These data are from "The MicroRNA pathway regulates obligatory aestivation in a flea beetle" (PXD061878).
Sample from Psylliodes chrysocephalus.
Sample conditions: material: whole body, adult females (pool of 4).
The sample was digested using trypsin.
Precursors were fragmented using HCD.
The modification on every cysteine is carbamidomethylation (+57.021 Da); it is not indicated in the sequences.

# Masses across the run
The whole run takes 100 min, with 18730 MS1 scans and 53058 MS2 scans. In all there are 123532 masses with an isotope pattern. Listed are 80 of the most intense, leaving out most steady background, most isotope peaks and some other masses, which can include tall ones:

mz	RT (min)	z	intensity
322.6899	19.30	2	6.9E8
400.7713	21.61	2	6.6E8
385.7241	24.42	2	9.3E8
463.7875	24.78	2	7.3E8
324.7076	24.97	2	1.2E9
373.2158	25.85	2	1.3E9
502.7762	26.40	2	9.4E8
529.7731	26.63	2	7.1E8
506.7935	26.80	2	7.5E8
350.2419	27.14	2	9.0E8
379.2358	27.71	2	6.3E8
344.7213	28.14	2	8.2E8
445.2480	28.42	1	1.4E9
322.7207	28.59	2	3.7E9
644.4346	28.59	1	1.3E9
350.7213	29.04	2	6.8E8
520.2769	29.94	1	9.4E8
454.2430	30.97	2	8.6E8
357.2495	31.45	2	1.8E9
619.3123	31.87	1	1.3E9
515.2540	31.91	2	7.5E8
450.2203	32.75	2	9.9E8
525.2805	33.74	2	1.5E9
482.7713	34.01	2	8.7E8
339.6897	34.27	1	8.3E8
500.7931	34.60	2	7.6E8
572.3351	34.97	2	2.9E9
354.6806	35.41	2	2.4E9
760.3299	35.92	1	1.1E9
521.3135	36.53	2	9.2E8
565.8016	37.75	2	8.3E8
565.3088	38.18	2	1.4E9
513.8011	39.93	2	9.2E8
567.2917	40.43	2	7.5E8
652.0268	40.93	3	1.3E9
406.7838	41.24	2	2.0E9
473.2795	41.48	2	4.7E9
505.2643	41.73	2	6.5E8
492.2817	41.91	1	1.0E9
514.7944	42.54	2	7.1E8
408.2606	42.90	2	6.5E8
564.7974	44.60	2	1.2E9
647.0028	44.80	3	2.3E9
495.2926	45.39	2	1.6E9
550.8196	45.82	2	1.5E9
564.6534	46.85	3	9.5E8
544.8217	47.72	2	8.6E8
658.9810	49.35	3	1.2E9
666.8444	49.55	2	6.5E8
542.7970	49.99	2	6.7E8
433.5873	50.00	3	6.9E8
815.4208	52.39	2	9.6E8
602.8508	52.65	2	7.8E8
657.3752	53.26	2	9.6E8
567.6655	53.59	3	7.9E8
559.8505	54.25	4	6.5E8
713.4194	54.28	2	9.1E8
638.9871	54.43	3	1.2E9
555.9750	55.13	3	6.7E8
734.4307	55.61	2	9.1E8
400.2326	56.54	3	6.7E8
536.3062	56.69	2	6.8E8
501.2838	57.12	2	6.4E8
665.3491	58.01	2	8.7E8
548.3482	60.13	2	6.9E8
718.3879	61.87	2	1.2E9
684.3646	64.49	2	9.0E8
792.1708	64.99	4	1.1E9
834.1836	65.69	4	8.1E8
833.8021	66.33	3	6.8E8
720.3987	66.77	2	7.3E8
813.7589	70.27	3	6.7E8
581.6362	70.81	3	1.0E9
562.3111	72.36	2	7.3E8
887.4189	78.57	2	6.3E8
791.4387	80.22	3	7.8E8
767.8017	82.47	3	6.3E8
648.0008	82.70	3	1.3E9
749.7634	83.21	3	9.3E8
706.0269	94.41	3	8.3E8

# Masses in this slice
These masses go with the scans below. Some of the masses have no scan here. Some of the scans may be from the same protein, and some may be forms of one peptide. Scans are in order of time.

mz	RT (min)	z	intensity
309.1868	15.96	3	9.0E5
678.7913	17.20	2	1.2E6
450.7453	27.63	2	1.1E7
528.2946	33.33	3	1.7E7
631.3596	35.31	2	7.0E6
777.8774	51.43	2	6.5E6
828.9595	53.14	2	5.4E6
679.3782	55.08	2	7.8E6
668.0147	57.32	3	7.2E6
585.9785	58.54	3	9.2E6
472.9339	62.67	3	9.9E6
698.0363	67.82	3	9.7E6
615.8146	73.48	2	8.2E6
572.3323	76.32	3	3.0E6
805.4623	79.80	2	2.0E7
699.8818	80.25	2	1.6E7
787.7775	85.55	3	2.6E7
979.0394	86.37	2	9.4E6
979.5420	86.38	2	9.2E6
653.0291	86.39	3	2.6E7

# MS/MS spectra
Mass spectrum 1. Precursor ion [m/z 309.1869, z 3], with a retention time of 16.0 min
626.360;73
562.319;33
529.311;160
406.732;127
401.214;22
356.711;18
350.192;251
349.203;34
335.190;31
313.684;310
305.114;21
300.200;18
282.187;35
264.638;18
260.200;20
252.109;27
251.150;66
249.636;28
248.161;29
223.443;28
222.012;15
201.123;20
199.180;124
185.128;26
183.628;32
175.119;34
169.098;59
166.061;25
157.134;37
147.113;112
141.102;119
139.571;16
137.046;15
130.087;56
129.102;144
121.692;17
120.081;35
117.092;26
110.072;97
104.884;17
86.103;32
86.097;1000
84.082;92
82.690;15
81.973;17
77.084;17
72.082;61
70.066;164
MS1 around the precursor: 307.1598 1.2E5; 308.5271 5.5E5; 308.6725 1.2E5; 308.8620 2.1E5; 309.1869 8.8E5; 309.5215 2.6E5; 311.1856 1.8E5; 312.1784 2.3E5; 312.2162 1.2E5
Best match: LIHNLSTK
Reliability: 0.99
From: PROP1-like PPR domain-containing protein (PSYICH_LOCUS3063, A0A9P0CKM2)
Ions assigned: {"147.113": "y1", "248.161": "y2", "335.190": "y3", "562.319": "y5", "350.192": "y6(2+)", "406.732": "y7(2+)", "129.102": "y1-18", "130.087": "y1-17", "199.180": "a2", "201.123": "int(LS)", "251.150": "int(IH)", "252.109": "int(HN)", "84.082": "immonium K-17", "86.097": "immonium L/I", "110.072": "immonium H"}

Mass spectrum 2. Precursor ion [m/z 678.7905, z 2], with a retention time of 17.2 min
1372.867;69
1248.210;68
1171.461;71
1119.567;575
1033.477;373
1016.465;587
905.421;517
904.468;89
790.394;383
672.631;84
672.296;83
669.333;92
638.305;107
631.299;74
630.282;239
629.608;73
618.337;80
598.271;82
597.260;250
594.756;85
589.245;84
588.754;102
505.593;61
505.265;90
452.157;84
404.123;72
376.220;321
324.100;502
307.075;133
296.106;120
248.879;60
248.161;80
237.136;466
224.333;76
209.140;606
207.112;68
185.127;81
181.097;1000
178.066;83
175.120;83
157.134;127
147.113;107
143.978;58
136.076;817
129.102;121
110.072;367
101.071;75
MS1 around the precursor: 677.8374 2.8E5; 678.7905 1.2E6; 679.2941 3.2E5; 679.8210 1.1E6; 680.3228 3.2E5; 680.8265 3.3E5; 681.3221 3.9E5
Best match: YCQDGDIEGATK
Reliability: 0.99
From: PROP1-like PPR domain-containing protein (PSYICH_LOCUS3063, A0A9P0CKM2)
Ions assigned: {"147.113": "y1", "248.161": "y2", "376.220": "y4", "505.265": "y5", "618.337": "y6", "790.394": "y8", "905.421": "y9", "1033.477": "y10", "597.260": "y11(2+)", "324.100": "b2", "452.157": "b3", "129.102": "y1-18", "1016.465": "y10-17", "588.754": "y11-17(2+)", "296.106": "a2", "404.123": "int(CQD)", "101.071": "immonium Q", "136.076": "immonium Y"}

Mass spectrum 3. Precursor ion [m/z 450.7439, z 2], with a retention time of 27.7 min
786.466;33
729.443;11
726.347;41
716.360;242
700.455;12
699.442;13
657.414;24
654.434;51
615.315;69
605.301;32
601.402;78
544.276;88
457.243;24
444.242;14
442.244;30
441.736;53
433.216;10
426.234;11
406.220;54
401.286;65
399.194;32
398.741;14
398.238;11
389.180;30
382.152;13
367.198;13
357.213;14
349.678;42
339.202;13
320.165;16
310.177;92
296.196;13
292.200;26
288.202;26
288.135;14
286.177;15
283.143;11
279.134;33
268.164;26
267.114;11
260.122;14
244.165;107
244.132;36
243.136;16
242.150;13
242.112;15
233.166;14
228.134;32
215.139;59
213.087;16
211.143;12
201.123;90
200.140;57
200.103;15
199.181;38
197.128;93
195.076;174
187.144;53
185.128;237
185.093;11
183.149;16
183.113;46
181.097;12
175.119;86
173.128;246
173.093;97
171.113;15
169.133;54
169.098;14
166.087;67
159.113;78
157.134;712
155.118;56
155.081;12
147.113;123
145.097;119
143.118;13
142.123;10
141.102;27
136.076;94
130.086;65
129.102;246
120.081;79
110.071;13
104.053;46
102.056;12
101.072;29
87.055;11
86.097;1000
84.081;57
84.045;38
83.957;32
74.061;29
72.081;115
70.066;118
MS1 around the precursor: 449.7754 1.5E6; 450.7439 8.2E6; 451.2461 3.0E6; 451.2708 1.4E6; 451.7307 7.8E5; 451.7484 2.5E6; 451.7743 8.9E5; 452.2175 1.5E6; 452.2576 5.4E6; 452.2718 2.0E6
Best match: ALTASFYK
Reliability: 0.99
From: PROP1-like PPR domain-containing protein (PSYICH_LOCUS3063, A0A9P0CKM2)
Ions assigned: {"147.113": "y1", "310.177": "y2", "457.243": "y3", "544.276": "y4", "615.315": "y5", "716.360": "y6", "185.128": "b2", "286.177": "b3", "357.213": "b4", "444.242": "b5", "129.102": "y1-18", "130.086": "y1-17", "349.678": "y6-18(2+)", "406.220": "y7-18(2+)", "268.164": "b3-18", "339.202": "b4-18", "426.234": "b5-18", "157.134": "a2", "441.736": "precursor-18(2+)", "145.097": "int(TA-28)", "155.081": "int(TA-18)", "173.093": "int(TA)", "187.144": "int(LT-28)", "197.128": "int(LT-18)", "215.139": "int(LT)", "242.112": "int(TAS-18)", "260.122": "int(TAS)", "74.061": "immonium T", "84.081": "immonium K-17", "86.097": "immonium L/I", "120.081": "immonium F", "136.076": "immonium Y"}

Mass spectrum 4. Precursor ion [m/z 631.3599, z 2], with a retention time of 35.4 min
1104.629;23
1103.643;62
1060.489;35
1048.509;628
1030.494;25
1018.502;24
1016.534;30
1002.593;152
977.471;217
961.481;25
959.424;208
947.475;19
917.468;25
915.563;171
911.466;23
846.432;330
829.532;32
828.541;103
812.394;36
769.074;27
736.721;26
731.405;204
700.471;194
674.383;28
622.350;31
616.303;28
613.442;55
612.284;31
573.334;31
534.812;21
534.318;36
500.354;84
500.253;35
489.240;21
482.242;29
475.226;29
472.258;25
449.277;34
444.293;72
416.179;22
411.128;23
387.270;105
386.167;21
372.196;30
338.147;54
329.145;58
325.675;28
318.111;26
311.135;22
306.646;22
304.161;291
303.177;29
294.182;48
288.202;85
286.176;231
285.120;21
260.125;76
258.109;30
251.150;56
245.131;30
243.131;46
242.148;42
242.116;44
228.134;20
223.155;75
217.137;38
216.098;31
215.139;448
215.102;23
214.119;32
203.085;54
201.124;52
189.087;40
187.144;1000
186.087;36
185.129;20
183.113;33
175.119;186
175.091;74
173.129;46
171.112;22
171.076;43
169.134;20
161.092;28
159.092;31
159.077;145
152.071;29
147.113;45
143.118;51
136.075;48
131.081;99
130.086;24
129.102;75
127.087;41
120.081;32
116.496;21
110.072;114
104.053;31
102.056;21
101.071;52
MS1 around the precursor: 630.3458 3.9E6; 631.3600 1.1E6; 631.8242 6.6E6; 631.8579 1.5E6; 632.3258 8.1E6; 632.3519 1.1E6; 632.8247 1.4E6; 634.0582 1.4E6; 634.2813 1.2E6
Best match: SATSSQSLLVIR
Reliability: 0.99
From: PROP1-like PPR domain-containing protein (PSYICH_LOCUS3063, A0A9P0CKM2)
Ions assigned: {"175.119": "y1", "288.202": "y2", "387.270": "y3", "500.354": "y4", "613.442": "y5", "700.471": "y6", "915.563": "y8", "1002.593": "y9", "1103.643": "y10", "159.077": "b2", "260.125": "b3", "449.277": "y8-18(2+)", "242.116": "b3-18", "329.145": "b4-18", "416.179": "b5-18", "131.081": "a2", "622.350": "precursor-18(2+)", "101.071": "immonium Q"}

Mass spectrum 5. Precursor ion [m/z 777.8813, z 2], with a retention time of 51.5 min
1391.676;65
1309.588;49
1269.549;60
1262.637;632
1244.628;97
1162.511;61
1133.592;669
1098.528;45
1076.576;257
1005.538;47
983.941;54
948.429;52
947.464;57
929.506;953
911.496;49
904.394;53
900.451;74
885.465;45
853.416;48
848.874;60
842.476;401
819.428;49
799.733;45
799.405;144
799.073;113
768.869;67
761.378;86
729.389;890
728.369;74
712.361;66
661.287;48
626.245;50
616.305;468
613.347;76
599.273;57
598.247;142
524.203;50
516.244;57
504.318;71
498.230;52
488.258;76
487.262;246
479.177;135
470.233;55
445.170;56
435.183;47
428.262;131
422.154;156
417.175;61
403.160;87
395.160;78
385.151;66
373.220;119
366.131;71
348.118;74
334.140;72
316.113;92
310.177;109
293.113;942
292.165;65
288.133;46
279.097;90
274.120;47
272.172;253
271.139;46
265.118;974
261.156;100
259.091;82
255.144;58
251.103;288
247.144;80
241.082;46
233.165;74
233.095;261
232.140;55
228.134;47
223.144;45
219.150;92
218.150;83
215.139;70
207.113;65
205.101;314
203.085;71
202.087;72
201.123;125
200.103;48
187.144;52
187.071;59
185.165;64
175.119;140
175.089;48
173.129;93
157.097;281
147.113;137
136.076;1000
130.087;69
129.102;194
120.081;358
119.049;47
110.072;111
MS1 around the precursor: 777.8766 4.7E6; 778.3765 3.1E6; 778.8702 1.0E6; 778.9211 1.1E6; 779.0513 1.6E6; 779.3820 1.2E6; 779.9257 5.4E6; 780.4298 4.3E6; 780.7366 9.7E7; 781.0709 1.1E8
Best match: YEEGFSILENTPR
Reliability: 0.90
From: PROP1-like PPR domain-containing protein (PSYICH_LOCUS3063, A0A9P0CKM2)
Ions assigned: {"175.119": "y1", "272.172": "y2", "373.220": "y3", "487.262": "y4", "616.305": "y5", "729.389": "y6", "842.476": "y7", "929.506": "y8", "1076.576": "y9", "1133.592": "y10", "1262.637": "y11", "1391.676": "y12", "293.113": "b2", "422.154": "b3", "479.177": "b4", "626.245": "b5", "255.144": "y2-17", "470.233": "y4-17", "599.273": "y5-17", "712.361": "y6-17", "911.496": "y8-18", "1244.628": "y11-18", "265.118": "a2", "598.247": "a5", "768.869": "precursor-18(2+)", "173.129": "int(SI-28)", "187.071": "int(EG)", "201.123": "int(SI)", "241.082": "int(EE-18)", "259.091": "int(EE)", "316.113": "int(EEG)", "334.140": "int(EGF)", "120.081": "immonium F", "136.076": "immonium Y"}

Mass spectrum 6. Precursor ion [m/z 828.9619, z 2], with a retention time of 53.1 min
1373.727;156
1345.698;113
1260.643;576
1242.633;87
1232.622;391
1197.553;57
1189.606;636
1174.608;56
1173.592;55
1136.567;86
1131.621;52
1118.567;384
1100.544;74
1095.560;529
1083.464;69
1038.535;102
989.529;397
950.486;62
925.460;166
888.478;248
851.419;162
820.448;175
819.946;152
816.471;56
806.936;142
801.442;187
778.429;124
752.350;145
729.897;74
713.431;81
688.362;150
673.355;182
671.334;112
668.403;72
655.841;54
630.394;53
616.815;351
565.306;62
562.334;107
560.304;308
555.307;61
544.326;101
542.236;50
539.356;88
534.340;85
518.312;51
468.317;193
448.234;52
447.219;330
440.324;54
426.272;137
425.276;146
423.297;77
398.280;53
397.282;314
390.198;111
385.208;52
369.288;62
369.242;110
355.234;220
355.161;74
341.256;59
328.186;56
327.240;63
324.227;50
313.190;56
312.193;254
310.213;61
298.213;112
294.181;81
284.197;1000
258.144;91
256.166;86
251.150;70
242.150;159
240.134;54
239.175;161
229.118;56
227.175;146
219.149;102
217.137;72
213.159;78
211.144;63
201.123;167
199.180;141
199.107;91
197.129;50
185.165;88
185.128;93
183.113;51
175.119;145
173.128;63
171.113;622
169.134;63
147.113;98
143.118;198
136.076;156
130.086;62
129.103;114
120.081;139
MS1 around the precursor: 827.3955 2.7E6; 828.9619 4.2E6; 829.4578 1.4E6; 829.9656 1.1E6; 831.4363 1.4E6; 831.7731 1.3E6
Best match: AVLLAAETSLQLGNEK
Reliability: 0.99
From: PROP1-like PPR domain-containing protein (PSYICH_LOCUS3063, A0A9P0CKM2)
Ions assigned: {"147.113": "y1", "390.198": "y3", "447.219": "y4", "560.304": "y5", "688.362": "y6", "801.442": "y7", "888.478": "y8", "989.529": "y9", "1118.567": "y10", "1189.606": "y11", "1260.643": "y12", "1373.727": "y13", "171.113": "b2", "284.197": "b3", "397.282": "b4", "468.317": "b5", "539.356": "b6", "668.403": "b7", "129.103": "y1-18", "130.086": "y1-17", "258.144": "y2-18", "671.334": "y6-17", "1242.633": "y12-18", "143.118": "a2", "369.288": "a4", "440.324": "a5", "820.448": "precursor-17(2+)", "173.128": "int(SL-28)", "183.113": "int(SL-18)", "185.128": "int(LA)", "185.165": "int(VL-28)", "199.180": "int(LL-28)", "201.123": "int(SL)", "213.159": "int(VL)", "227.175": "int(LL)", "242.150": "int(LQ)", "256.166": "int(LAA)", "298.213": "int(LLA)", "355.234": "int(LQL)", "385.208": "int(LAAE)"}
Looks chimeric with: TPILHGLCSLGFSVR, 2+, precursor 828.95. Ions: y1 175.119, b2 199.107, b3 312.193, b4 425.276, b5 562.334, y5 565.306, y8 925.460, y9 1038.535, y10 1095.560, y11 1232.622, y12 1345.698

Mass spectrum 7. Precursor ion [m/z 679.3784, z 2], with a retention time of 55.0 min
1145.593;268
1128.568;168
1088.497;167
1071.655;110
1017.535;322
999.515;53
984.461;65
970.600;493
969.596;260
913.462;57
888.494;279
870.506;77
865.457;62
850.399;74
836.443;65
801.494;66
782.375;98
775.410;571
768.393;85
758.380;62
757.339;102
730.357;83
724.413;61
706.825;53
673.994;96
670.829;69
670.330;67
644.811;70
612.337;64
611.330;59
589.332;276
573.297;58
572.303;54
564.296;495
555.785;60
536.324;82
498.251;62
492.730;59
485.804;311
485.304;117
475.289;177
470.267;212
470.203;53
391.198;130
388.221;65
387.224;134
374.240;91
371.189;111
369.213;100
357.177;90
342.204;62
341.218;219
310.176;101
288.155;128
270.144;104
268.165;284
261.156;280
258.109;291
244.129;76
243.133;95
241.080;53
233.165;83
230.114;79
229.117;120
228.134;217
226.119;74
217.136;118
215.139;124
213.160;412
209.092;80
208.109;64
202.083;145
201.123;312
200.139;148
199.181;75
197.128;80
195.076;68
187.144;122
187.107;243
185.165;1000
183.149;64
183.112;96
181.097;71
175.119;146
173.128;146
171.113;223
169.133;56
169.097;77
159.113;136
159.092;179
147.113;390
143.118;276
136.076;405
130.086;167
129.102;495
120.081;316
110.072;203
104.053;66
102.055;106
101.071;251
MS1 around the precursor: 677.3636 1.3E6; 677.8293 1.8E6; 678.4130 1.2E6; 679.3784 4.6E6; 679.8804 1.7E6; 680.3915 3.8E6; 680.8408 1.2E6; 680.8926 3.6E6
Best match: LVQEIWNTLNK
Reliability: 0.99
From: PROP1-like PPR domain-containing protein (PSYICH_LOCUS3063, A0A9P0CKM2)
Ions assigned: {"147.113": "y1", "261.156": "y2", "374.240": "y3", "475.289": "y4", "589.332": "y5", "775.410": "y6", "888.494": "y7", "1017.535": "y8", "1145.593": "y9", "573.297": "y9(2+)", "213.160": "b2", "341.218": "b3", "129.102": "y1-18", "130.086": "y1-17", "244.129": "y2-17", "572.303": "y5-17", "758.380": "y6-17", "1128.568": "y9-17", "564.296": "y9-18(2+)", "865.457": "b7-18", "185.165": "a2", "357.177": "int(VQE)", "371.189": "int(QEI)", "101.071": "immonium Q", "102.055": "immonium E", "159.092": "immonium W"}

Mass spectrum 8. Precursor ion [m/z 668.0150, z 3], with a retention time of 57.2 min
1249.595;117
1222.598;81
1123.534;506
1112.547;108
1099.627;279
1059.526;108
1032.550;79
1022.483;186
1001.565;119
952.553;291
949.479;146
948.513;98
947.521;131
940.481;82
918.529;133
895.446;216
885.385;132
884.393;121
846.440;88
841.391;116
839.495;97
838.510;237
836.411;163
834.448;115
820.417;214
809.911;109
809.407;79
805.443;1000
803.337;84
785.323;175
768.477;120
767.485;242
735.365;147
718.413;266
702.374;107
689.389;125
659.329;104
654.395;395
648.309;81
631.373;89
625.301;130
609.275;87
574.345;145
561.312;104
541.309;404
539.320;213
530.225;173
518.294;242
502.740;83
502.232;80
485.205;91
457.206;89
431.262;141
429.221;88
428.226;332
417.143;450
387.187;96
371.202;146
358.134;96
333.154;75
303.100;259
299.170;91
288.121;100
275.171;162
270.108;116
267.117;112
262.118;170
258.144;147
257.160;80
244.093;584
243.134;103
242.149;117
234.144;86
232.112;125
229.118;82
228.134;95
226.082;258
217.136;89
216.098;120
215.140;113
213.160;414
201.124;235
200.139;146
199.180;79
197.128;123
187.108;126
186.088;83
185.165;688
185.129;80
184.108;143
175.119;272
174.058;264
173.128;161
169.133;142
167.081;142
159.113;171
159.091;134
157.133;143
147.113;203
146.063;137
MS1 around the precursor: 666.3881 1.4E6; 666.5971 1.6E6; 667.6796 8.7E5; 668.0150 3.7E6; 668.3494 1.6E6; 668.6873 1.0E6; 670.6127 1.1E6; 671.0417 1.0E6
Best match: QMSVNENVFNALIIGHSK with an M+1 precursor
Reliability: 0.99
From: PROP1-like PPR domain-containing protein (PSYICH_LOCUS3063, A0A9P0CKM2)
Ions assigned: {"147.113": "y1", "234.144": "y2", "371.202": "y3", "428.226": "y4", "541.309": "y5", "654.395": "y6", "767.485": "y7", "838.510": "y8", "952.553": "y9", "1099.627": "y10", "803.337": "b7", "785.323": "b7-18", "884.393": "b8-18", "885.385": "b8-17", "232.112": "a2"}

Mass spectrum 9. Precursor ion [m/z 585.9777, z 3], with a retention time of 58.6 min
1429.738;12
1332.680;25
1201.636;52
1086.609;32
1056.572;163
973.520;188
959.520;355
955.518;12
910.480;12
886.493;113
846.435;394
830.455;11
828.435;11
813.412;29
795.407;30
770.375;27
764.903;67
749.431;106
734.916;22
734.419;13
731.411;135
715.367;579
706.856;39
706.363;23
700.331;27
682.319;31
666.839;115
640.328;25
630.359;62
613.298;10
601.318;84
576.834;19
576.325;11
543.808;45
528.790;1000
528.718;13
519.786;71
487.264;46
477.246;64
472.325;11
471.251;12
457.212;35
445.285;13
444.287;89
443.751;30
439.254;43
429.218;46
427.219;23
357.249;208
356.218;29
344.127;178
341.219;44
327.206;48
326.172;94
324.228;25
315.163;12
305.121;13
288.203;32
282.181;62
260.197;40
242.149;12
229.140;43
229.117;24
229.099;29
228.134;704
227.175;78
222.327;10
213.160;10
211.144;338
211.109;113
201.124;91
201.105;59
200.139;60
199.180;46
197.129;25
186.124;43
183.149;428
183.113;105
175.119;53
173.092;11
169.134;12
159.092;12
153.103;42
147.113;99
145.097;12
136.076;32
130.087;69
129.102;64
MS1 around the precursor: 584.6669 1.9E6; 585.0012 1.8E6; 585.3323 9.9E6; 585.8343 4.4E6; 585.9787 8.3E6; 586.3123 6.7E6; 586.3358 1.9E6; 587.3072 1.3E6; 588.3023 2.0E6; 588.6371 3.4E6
Best match: LNVPMDISHYNALLR
Reliability: 0.99
From: PROP1-like PPR domain-containing protein (PSYICH_LOCUS3063, A0A9P0CKM2)
Ions assigned: {"175.119": "y1", "288.203": "y2", "472.325": "y4", "749.431": "y6", "886.493": "y7", "443.751": "y7(2+)", "973.520": "y8", "487.264": "y8(2+)", "1086.609": "y9", "543.808": "y9(2+)", "1201.636": "y10", "601.318": "y10(2+)", "1332.680": "y11", "666.839": "y11(2+)", "1429.738": "y12", "715.367": "y12(2+)", "477.246": "y12(3+)", "764.903": "y13(2+)", "228.134": "b2", "327.206": "b3", "955.518": "y8-18", "706.363": "y12-18(2+)", "706.856": "y12-17(2+)", "813.412": "y14-17(2+)", "211.109": "b2-17", "200.139": "a2", "344.127": "int(PMD)", "457.212": "int(PMDI)", "136.076": "immonium Y", "229.140": "b2 M+1"}
Looks chimeric with: LPLDTWSPLK, 2+, precursor 585.33. Ions: y1 147.113, b2 211.144, y2 260.197, b3 324.228, y3 357.249, b4 439.254, y5 630.359, y6 731.411, y7 846.435, y8 959.520, y9 1056.572

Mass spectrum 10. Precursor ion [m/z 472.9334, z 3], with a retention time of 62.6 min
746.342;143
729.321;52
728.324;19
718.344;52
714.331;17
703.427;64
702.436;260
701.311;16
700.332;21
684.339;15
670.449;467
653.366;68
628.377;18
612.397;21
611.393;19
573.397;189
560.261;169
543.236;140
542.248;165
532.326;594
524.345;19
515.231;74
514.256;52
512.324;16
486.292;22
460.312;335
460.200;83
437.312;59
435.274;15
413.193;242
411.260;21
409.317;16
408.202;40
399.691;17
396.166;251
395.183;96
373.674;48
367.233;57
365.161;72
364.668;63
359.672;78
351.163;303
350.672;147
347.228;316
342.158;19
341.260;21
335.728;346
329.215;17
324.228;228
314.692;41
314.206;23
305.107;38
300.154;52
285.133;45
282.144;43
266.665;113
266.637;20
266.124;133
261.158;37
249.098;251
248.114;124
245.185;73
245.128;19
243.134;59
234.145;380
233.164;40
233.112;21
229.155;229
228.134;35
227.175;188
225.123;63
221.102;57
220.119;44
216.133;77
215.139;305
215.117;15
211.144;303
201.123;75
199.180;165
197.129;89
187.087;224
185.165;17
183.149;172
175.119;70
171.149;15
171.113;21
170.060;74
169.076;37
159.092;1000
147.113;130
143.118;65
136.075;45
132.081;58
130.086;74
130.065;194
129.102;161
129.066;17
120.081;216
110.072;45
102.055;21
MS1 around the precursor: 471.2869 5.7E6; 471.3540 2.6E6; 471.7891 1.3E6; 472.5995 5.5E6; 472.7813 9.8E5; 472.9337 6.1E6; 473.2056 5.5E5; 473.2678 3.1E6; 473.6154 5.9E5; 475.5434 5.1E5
Best match: QHFFWPLILSK with an M+1 precursor
Reliability: 0.99
From: PROP1-like PPR domain-containing protein (PSYICH_LOCUS3063, A0A9P0CKM2)
Ions assigned: {"147.113": "y1", "234.145": "y2", "347.228": "y3", "460.312": "y4", "573.397": "y5", "670.449": "y6", "335.728": "y6(2+)", "266.124": "b2", "413.193": "b3", "560.261": "b4", "746.342": "b5", "373.674": "b5(2+)", "129.102": "y1-18", "130.086": "y1-17", "216.133": "y2-18", "329.215": "y3-18", "248.114": "b2-18", "249.098": "b2-17", "395.183": "b3-18", "396.166": "b3-17", "542.248": "b4-18", "543.236": "b4-17", "728.324": "b5-18", "729.321": "b5-17", "364.668": "b5-18(2+)", "365.161": "b5-17(2+)", "718.344": "a5", "183.149": "int(PL-28)", "199.180": "int(LI-28)", "201.123": "int(LS)", "211.144": "int(PL)", "227.175": "int(LI)", "285.133": "int(HF)", "314.206": "int(ILS)", "324.228": "int(PLI)", "437.312": "int(PLIL)", "524.345": "int(PLILS)", "110.072": "immonium H", "120.081": "immonium F", "159.092": "immonium W"}

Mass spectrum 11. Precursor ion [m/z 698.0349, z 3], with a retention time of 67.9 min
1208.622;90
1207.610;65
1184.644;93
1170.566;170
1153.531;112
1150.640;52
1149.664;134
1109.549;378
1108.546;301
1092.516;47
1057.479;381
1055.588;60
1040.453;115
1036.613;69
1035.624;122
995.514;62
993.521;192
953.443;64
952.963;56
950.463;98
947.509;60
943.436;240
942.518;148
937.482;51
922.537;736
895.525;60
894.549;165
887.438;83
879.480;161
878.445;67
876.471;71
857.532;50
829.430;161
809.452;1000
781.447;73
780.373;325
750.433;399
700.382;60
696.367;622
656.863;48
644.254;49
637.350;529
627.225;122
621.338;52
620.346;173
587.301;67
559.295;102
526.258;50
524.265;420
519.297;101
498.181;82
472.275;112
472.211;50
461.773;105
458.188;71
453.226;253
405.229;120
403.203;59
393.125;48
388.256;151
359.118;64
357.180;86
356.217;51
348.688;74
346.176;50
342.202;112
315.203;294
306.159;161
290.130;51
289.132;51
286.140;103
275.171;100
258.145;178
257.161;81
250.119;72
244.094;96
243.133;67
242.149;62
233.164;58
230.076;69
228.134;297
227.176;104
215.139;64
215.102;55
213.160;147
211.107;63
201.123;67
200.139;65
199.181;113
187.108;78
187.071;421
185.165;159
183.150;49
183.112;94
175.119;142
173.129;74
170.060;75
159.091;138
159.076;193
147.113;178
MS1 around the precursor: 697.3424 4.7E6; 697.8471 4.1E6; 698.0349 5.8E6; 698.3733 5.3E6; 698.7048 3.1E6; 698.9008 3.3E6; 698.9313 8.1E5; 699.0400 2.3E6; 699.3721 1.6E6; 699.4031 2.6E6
Best match: AERPLEIILNYCTMLQK
Reliability: 0.99
From: PROP1-like PPR domain-containing protein (PSYICH_LOCUS3063, A0A9P0CKM2)
Ions assigned: {"147.113": "y1", "275.171": "y2", "388.256": "y3", "519.297": "y4", "620.346": "y5", "780.373": "y6", "943.436": "y7", "1057.479": "y8", "1170.566": "y9", "696.367": "b6", "348.688": "b6(2+)", "809.452": "b7", "405.229": "b7(2+)", "922.537": "b8", "461.773": "b8(2+)", "1035.624": "b9", "1149.664": "b10", "656.863": "b11(2+)", "257.161": "y2-18", "258.145": "y2-17", "1040.453": "y8-17", "1153.531": "y9-17", "356.217": "int(LEI)", "393.125": "int(CTM)"}

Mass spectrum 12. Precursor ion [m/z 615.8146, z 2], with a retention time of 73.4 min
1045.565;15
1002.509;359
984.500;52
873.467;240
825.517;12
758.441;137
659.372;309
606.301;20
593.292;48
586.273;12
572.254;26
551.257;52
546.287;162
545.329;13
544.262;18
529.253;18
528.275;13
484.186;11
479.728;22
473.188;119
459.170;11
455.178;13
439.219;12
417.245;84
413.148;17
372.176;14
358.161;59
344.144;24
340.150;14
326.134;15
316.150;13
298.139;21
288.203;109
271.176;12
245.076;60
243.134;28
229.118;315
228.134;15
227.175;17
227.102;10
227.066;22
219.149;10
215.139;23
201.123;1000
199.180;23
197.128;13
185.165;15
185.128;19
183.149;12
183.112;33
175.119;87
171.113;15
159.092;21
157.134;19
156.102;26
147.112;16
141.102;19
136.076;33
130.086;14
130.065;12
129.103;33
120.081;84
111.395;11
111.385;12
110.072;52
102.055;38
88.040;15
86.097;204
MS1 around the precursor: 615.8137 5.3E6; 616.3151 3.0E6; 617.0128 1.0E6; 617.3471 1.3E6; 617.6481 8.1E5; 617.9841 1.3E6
Best match: DIEDVLEEIR
Reliability: 0.99
From: PROP1-like PPR domain-containing protein (PSYICH_LOCUS3063, A0A9P0CKM2)
Ions assigned: {"175.119": "y1", "288.203": "y2", "417.245": "y3", "546.287": "y4", "659.372": "y5", "758.441": "y6", "873.467": "y7", "1002.509": "y8", "229.118": "b2", "358.161": "b3", "473.188": "b4", "572.254": "b5", "271.176": "y2-17", "528.275": "y4-18", "984.500": "y8-18", "340.150": "b3-18", "455.178": "b4-18", "88.040": "a1", "201.123": "a2", "544.262": "a5", "215.139": "int(IE-28)", "227.066": "int(ED-18)", "243.134": "int(IE)", "245.076": "int(ED)", "326.134": "int(EDV-18)", "344.144": "int(EDV)", "372.176": "int(LEE)", "86.097": "immonium L/I", "102.055": "immonium E"}

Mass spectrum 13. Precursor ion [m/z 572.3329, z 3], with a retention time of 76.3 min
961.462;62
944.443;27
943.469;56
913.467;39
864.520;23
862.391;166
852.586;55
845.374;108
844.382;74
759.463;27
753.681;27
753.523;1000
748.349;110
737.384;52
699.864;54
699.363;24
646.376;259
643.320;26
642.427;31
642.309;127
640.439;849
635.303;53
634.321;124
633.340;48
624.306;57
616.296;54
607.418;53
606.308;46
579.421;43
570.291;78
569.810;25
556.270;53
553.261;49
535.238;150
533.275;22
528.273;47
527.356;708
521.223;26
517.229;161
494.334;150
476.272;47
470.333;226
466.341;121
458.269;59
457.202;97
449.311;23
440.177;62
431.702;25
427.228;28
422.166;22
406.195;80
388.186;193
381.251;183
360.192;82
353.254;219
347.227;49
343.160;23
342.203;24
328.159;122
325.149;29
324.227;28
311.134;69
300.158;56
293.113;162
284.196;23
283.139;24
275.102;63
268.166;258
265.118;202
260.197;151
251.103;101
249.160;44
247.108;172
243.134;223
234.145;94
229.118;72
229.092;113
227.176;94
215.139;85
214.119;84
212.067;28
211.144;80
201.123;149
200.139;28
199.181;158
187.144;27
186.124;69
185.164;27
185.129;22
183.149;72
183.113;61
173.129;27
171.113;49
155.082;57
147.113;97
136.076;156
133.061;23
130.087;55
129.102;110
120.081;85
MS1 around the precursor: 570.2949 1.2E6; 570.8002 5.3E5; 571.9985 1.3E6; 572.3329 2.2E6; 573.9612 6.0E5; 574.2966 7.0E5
Best match: EYIEVNNVLLGPLIK with an M+1 precursor
Reliability: 0.99
From: PROP1-like PPR domain-containing protein (PSYICH_LOCUS3063, A0A9P0CKM2)
Ions assigned: {"147.113": "y1", "260.197": "y2", "187.144": "y3(2+)", "470.333": "y4", "527.356": "y5", "640.439": "y6", "753.523": "y7", "852.586": "y8", "293.113": "b2", "406.195": "b3", "535.238": "b4", "748.349": "b6", "862.391": "b7", "961.462": "b8", "129.102": "y1-18", "130.087": "y1-17", "275.102": "b2-18", "388.186": "b3-18", "517.229": "b4-18", "616.296": "b5-18", "844.382": "b7-18", "845.374": "b7-17", "944.443": "b8-17", "265.118": "a2", "155.082": "int(GP)", "171.113": "int(LG)", "183.149": "int(PL-28)", "186.124": "int(VN-28)", "199.181": "int(LL-28)", "201.123": "int(EV-28)", "211.144": "int(PL)", "214.119": "int(VN)", "215.139": "int(IE-28)", "227.176": "int(LL)", "229.092": "int(NN)", "229.118": "int(EV)", "243.134": "int(IE)", "268.166": "int(LGP)", "284.196": "int(LLG)", "324.227": "int(PLI)", "325.149": "int(EVN-18)", "328.159": "int(VNN)", "342.203": "int(IEV)", "343.160": "int(EVN)", "381.251": "int(LLGP)", "427.228": "int(VNNV)", "457.202": "int(EVNN)", "136.076": "immonium Y"}

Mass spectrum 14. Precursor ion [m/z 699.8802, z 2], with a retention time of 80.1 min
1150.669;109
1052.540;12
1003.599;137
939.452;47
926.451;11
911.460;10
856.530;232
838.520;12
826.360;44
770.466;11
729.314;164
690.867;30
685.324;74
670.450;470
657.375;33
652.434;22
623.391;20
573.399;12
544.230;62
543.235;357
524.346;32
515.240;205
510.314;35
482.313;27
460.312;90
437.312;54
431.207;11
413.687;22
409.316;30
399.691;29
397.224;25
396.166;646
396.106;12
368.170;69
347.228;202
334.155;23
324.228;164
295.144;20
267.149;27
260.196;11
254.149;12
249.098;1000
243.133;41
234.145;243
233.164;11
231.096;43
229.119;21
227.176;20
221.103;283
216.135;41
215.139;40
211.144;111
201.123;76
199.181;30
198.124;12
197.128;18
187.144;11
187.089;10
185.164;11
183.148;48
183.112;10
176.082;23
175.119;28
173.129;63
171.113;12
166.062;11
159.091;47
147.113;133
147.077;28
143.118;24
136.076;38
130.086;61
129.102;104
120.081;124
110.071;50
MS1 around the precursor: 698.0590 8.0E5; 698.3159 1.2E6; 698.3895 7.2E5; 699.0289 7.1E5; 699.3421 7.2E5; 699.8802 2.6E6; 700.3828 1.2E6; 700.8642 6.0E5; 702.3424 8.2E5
Best match: [Gln->pyro-Glu]-QHFFWPLILSK
Reliability: 0.99
From: PROP1-like PPR domain-containing protein (PSYICH_LOCUS3063, A0A9P0CKM2)
Ions assigned: {"147.113": "y1", "234.145": "y2", "347.228": "y3", "460.312": "y4", "573.399": "y5", "670.450": "y6", "856.530": "y7", "1003.599": "y8", "1150.669": "y9", "249.098": "b2", "396.166": "b3", "543.235": "b4", "729.314": "b5", "826.360": "b6", "413.687": "b6(2+)", "939.452": "b7", "1052.540": "b8", "129.102": "y1-18", "130.086": "y1-17", "216.135": "y2-18", "652.434": "y6-18", "838.520": "y7-18", "221.103": "a2", "368.170": "a3", "515.240": "a4", "911.460": "a7", "173.129": "int(LS-28)", "183.112": "int(LS-18)", "183.148": "int(PL-28)", "199.181": "int(LI-28)", "201.123": "int(LS)", "211.144": "int(PL)", "227.176": "int(LI)", "267.149": "int(FF-28)", "295.144": "int(FF)", "324.228": "int(PLI)", "334.155": "int(FW)", "397.224": "int(WPL)", "431.207": "int(FWP)", "437.312": "int(PLIL)", "524.346": "int(PLILS)", "110.071": "immonium H", "120.081": "immonium F", "159.091": "immonium W"}

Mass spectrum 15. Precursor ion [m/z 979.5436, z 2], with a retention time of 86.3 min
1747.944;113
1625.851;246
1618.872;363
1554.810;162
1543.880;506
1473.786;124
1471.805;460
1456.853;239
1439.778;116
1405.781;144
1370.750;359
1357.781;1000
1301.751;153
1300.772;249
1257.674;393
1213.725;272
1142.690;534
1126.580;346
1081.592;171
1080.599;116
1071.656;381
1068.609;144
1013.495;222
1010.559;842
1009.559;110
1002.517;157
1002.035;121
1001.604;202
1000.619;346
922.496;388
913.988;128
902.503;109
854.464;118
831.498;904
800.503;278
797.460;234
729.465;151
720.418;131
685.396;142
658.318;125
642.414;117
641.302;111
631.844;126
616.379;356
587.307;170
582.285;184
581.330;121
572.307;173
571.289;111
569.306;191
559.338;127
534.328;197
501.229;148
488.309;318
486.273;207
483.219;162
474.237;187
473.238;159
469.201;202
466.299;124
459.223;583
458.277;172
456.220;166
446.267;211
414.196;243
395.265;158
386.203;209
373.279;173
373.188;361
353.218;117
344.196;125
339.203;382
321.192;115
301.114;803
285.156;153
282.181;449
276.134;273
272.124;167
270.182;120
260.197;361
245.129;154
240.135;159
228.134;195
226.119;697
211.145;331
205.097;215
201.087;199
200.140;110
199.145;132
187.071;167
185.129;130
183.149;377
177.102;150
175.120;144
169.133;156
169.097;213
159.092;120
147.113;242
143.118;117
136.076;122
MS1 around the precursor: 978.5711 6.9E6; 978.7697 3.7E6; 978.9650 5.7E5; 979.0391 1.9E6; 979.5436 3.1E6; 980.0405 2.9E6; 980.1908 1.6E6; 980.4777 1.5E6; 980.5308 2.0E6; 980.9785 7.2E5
Best match: DANISVGSAAASLAISLLQR with an M+1 precursor
Reliability: 0.99
From: PROP1-like PPR domain-containing protein (PSYICH_LOCUS3063, A0A9P0CKM2)
Ions assigned: {"175.120": "y1", "616.379": "y5", "729.465": "y6", "800.503": "y7", "1000.619": "y9", "1071.656": "y10", "1142.690": "y11", "1213.725": "y12", "1300.772": "y13", "1357.781": "y14", "1456.853": "y15", "1543.880": "y16", "187.071": "b2", "301.114": "b3", "414.196": "b4", "501.229": "b5", "720.418": "y15-17(2+)", "483.219": "b5-18", "582.285": "b6-18", "386.203": "a4", "473.238": "a5"}

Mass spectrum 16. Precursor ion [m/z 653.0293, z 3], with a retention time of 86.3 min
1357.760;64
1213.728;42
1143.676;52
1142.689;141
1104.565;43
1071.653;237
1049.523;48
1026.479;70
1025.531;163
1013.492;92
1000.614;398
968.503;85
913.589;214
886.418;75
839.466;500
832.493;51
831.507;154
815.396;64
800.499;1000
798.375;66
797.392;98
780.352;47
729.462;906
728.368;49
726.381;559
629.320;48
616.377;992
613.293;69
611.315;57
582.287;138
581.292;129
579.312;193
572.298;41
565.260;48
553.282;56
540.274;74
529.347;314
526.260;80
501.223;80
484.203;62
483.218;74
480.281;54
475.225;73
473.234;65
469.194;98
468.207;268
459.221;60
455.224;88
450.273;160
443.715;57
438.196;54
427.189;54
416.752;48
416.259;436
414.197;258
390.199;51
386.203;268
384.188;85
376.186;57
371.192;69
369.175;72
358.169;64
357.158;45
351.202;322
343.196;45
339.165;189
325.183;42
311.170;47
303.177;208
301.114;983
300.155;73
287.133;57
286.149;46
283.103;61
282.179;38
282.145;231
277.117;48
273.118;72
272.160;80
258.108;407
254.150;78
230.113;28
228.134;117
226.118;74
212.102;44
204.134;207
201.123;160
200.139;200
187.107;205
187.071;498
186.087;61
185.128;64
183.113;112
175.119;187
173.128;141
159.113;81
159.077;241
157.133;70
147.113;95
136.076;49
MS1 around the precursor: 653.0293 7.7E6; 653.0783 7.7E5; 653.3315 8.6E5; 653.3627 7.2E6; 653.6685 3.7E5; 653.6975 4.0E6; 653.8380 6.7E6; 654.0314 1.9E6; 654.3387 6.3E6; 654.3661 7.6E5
Best match: DANISVGSAAASLAISLLQR
Reliability: 0.99
From: PROP1-like PPR domain-containing protein (PSYICH_LOCUS3063, A0A9P0CKM2)
Ions assigned: {"175.119": "y1", "303.177": "y2", "416.259": "y3", "529.347": "y4", "616.377": "y5", "729.462": "y6", "800.499": "y7", "913.589": "y8", "1000.614": "y9", "1071.653": "y10", "1142.689": "y11", "1213.728": "y12", "187.071": "b2", "301.114": "b3", "414.197": "b4", "815.396": "b9", "886.418": "b10", "286.149": "y2-17", "283.103": "b3-18", "483.218": "b5-18", "484.203": "b5-17", "582.287": "b6-18", "1026.479": "b12-18", "159.077": "a2", "273.118": "a3", "386.203": "a4", "157.133": "int(LA-28)", "159.113": "int(SV-28)", "173.128": "int(IS-28)", "183.113": "int(IS-18)", "185.128": "int(LA)", "186.087": "int(AN)", "187.107": "int(SV)", "200.139": "int(NI-28)", "201.123": "int(IS)", "212.102": "int(SAA-18)", "228.134": "int(NI)", "230.113": "int(SAA)", "254.150": "int(ASL-18)", "272.160": "int(ASL)", "287.133": "int(GSAA)", "343.196": "int(AASL)"}

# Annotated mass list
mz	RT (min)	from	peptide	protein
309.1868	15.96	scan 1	LIHNLSTK	PROP1-like PPR domain-containing protein (A0A9P0CKM2)
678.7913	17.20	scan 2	YCQDGDIEGATK	PROP1-like PPR domain-containing protein (A0A9P0CKM2)
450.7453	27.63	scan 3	ALTASFYK	PROP1-like PPR domain-containing protein (A0A9P0CKM2)
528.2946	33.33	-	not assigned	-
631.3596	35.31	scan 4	SATSSQSLLVIR	PROP1-like PPR domain-containing protein (A0A9P0CKM2)
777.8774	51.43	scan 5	YEEGFSILENTPR	PROP1-like PPR domain-containing protein (A0A9P0CKM2)
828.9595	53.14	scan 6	AVLLAAETSLQLGNEK	PROP1-like PPR domain-containing protein (A0A9P0CKM2)
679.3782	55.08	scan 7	LVQEIWNTLNK	PROP1-like PPR domain-containing protein (A0A9P0CKM2)
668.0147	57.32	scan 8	QMSVNENVFNALIIGHSK with an M+1 precursor	PROP1-like PPR domain-containing protein (A0A9P0CKM2)
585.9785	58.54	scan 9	LNVPMDISHYNALLR	PROP1-like PPR domain-containing protein (A0A9P0CKM2)
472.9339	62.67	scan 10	QHFFWPLILSK with an M+1 precursor	PROP1-like PPR domain-containing protein (A0A9P0CKM2)
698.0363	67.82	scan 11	AERPLEIILNYCTMLQK	PROP1-like PPR domain-containing protein (A0A9P0CKM2)
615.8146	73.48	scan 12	DIEDVLEEIR	PROP1-like PPR domain-containing protein (A0A9P0CKM2)
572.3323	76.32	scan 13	EYIEVNNVLLGPLIK with an M+1 precursor	PROP1-like PPR domain-containing protein (A0A9P0CKM2)
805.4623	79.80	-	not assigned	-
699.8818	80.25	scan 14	[Gln->pyro-Glu]-QHFFWPLILSK	PROP1-like PPR domain-containing protein (A0A9P0CKM2)
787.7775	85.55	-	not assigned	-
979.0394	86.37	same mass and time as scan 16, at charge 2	DANISVGSAAASLAISLLQR	PROP1-like PPR domain-containing protein (A0A9P0CKM2)
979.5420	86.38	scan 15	DANISVGSAAASLAISLLQR with an M+1 precursor	PROP1-like PPR domain-containing protein (A0A9P0CKM2)
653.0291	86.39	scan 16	DANISVGSAAASLAISLLQR	PROP1-like PPR domain-containing protein (A0A9P0CKM2)

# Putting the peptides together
- Scans 1, 2, 3, 4, 5, 6, 7, 8, 9, 10, 11, 12, 13, 14, 15 and 16: 14 peptides of PROP1-like PPR domain-containing protein (PSYICH_LOCUS3063, A0A9P0CKM2). These scans cover residues 82-91, 95-106, 123-148, 185-196, 205-222, 363-379, 386-401, 419-429, 478-497, 522-529, 663-670, 764-776 and 818-832 of its 1349 residues.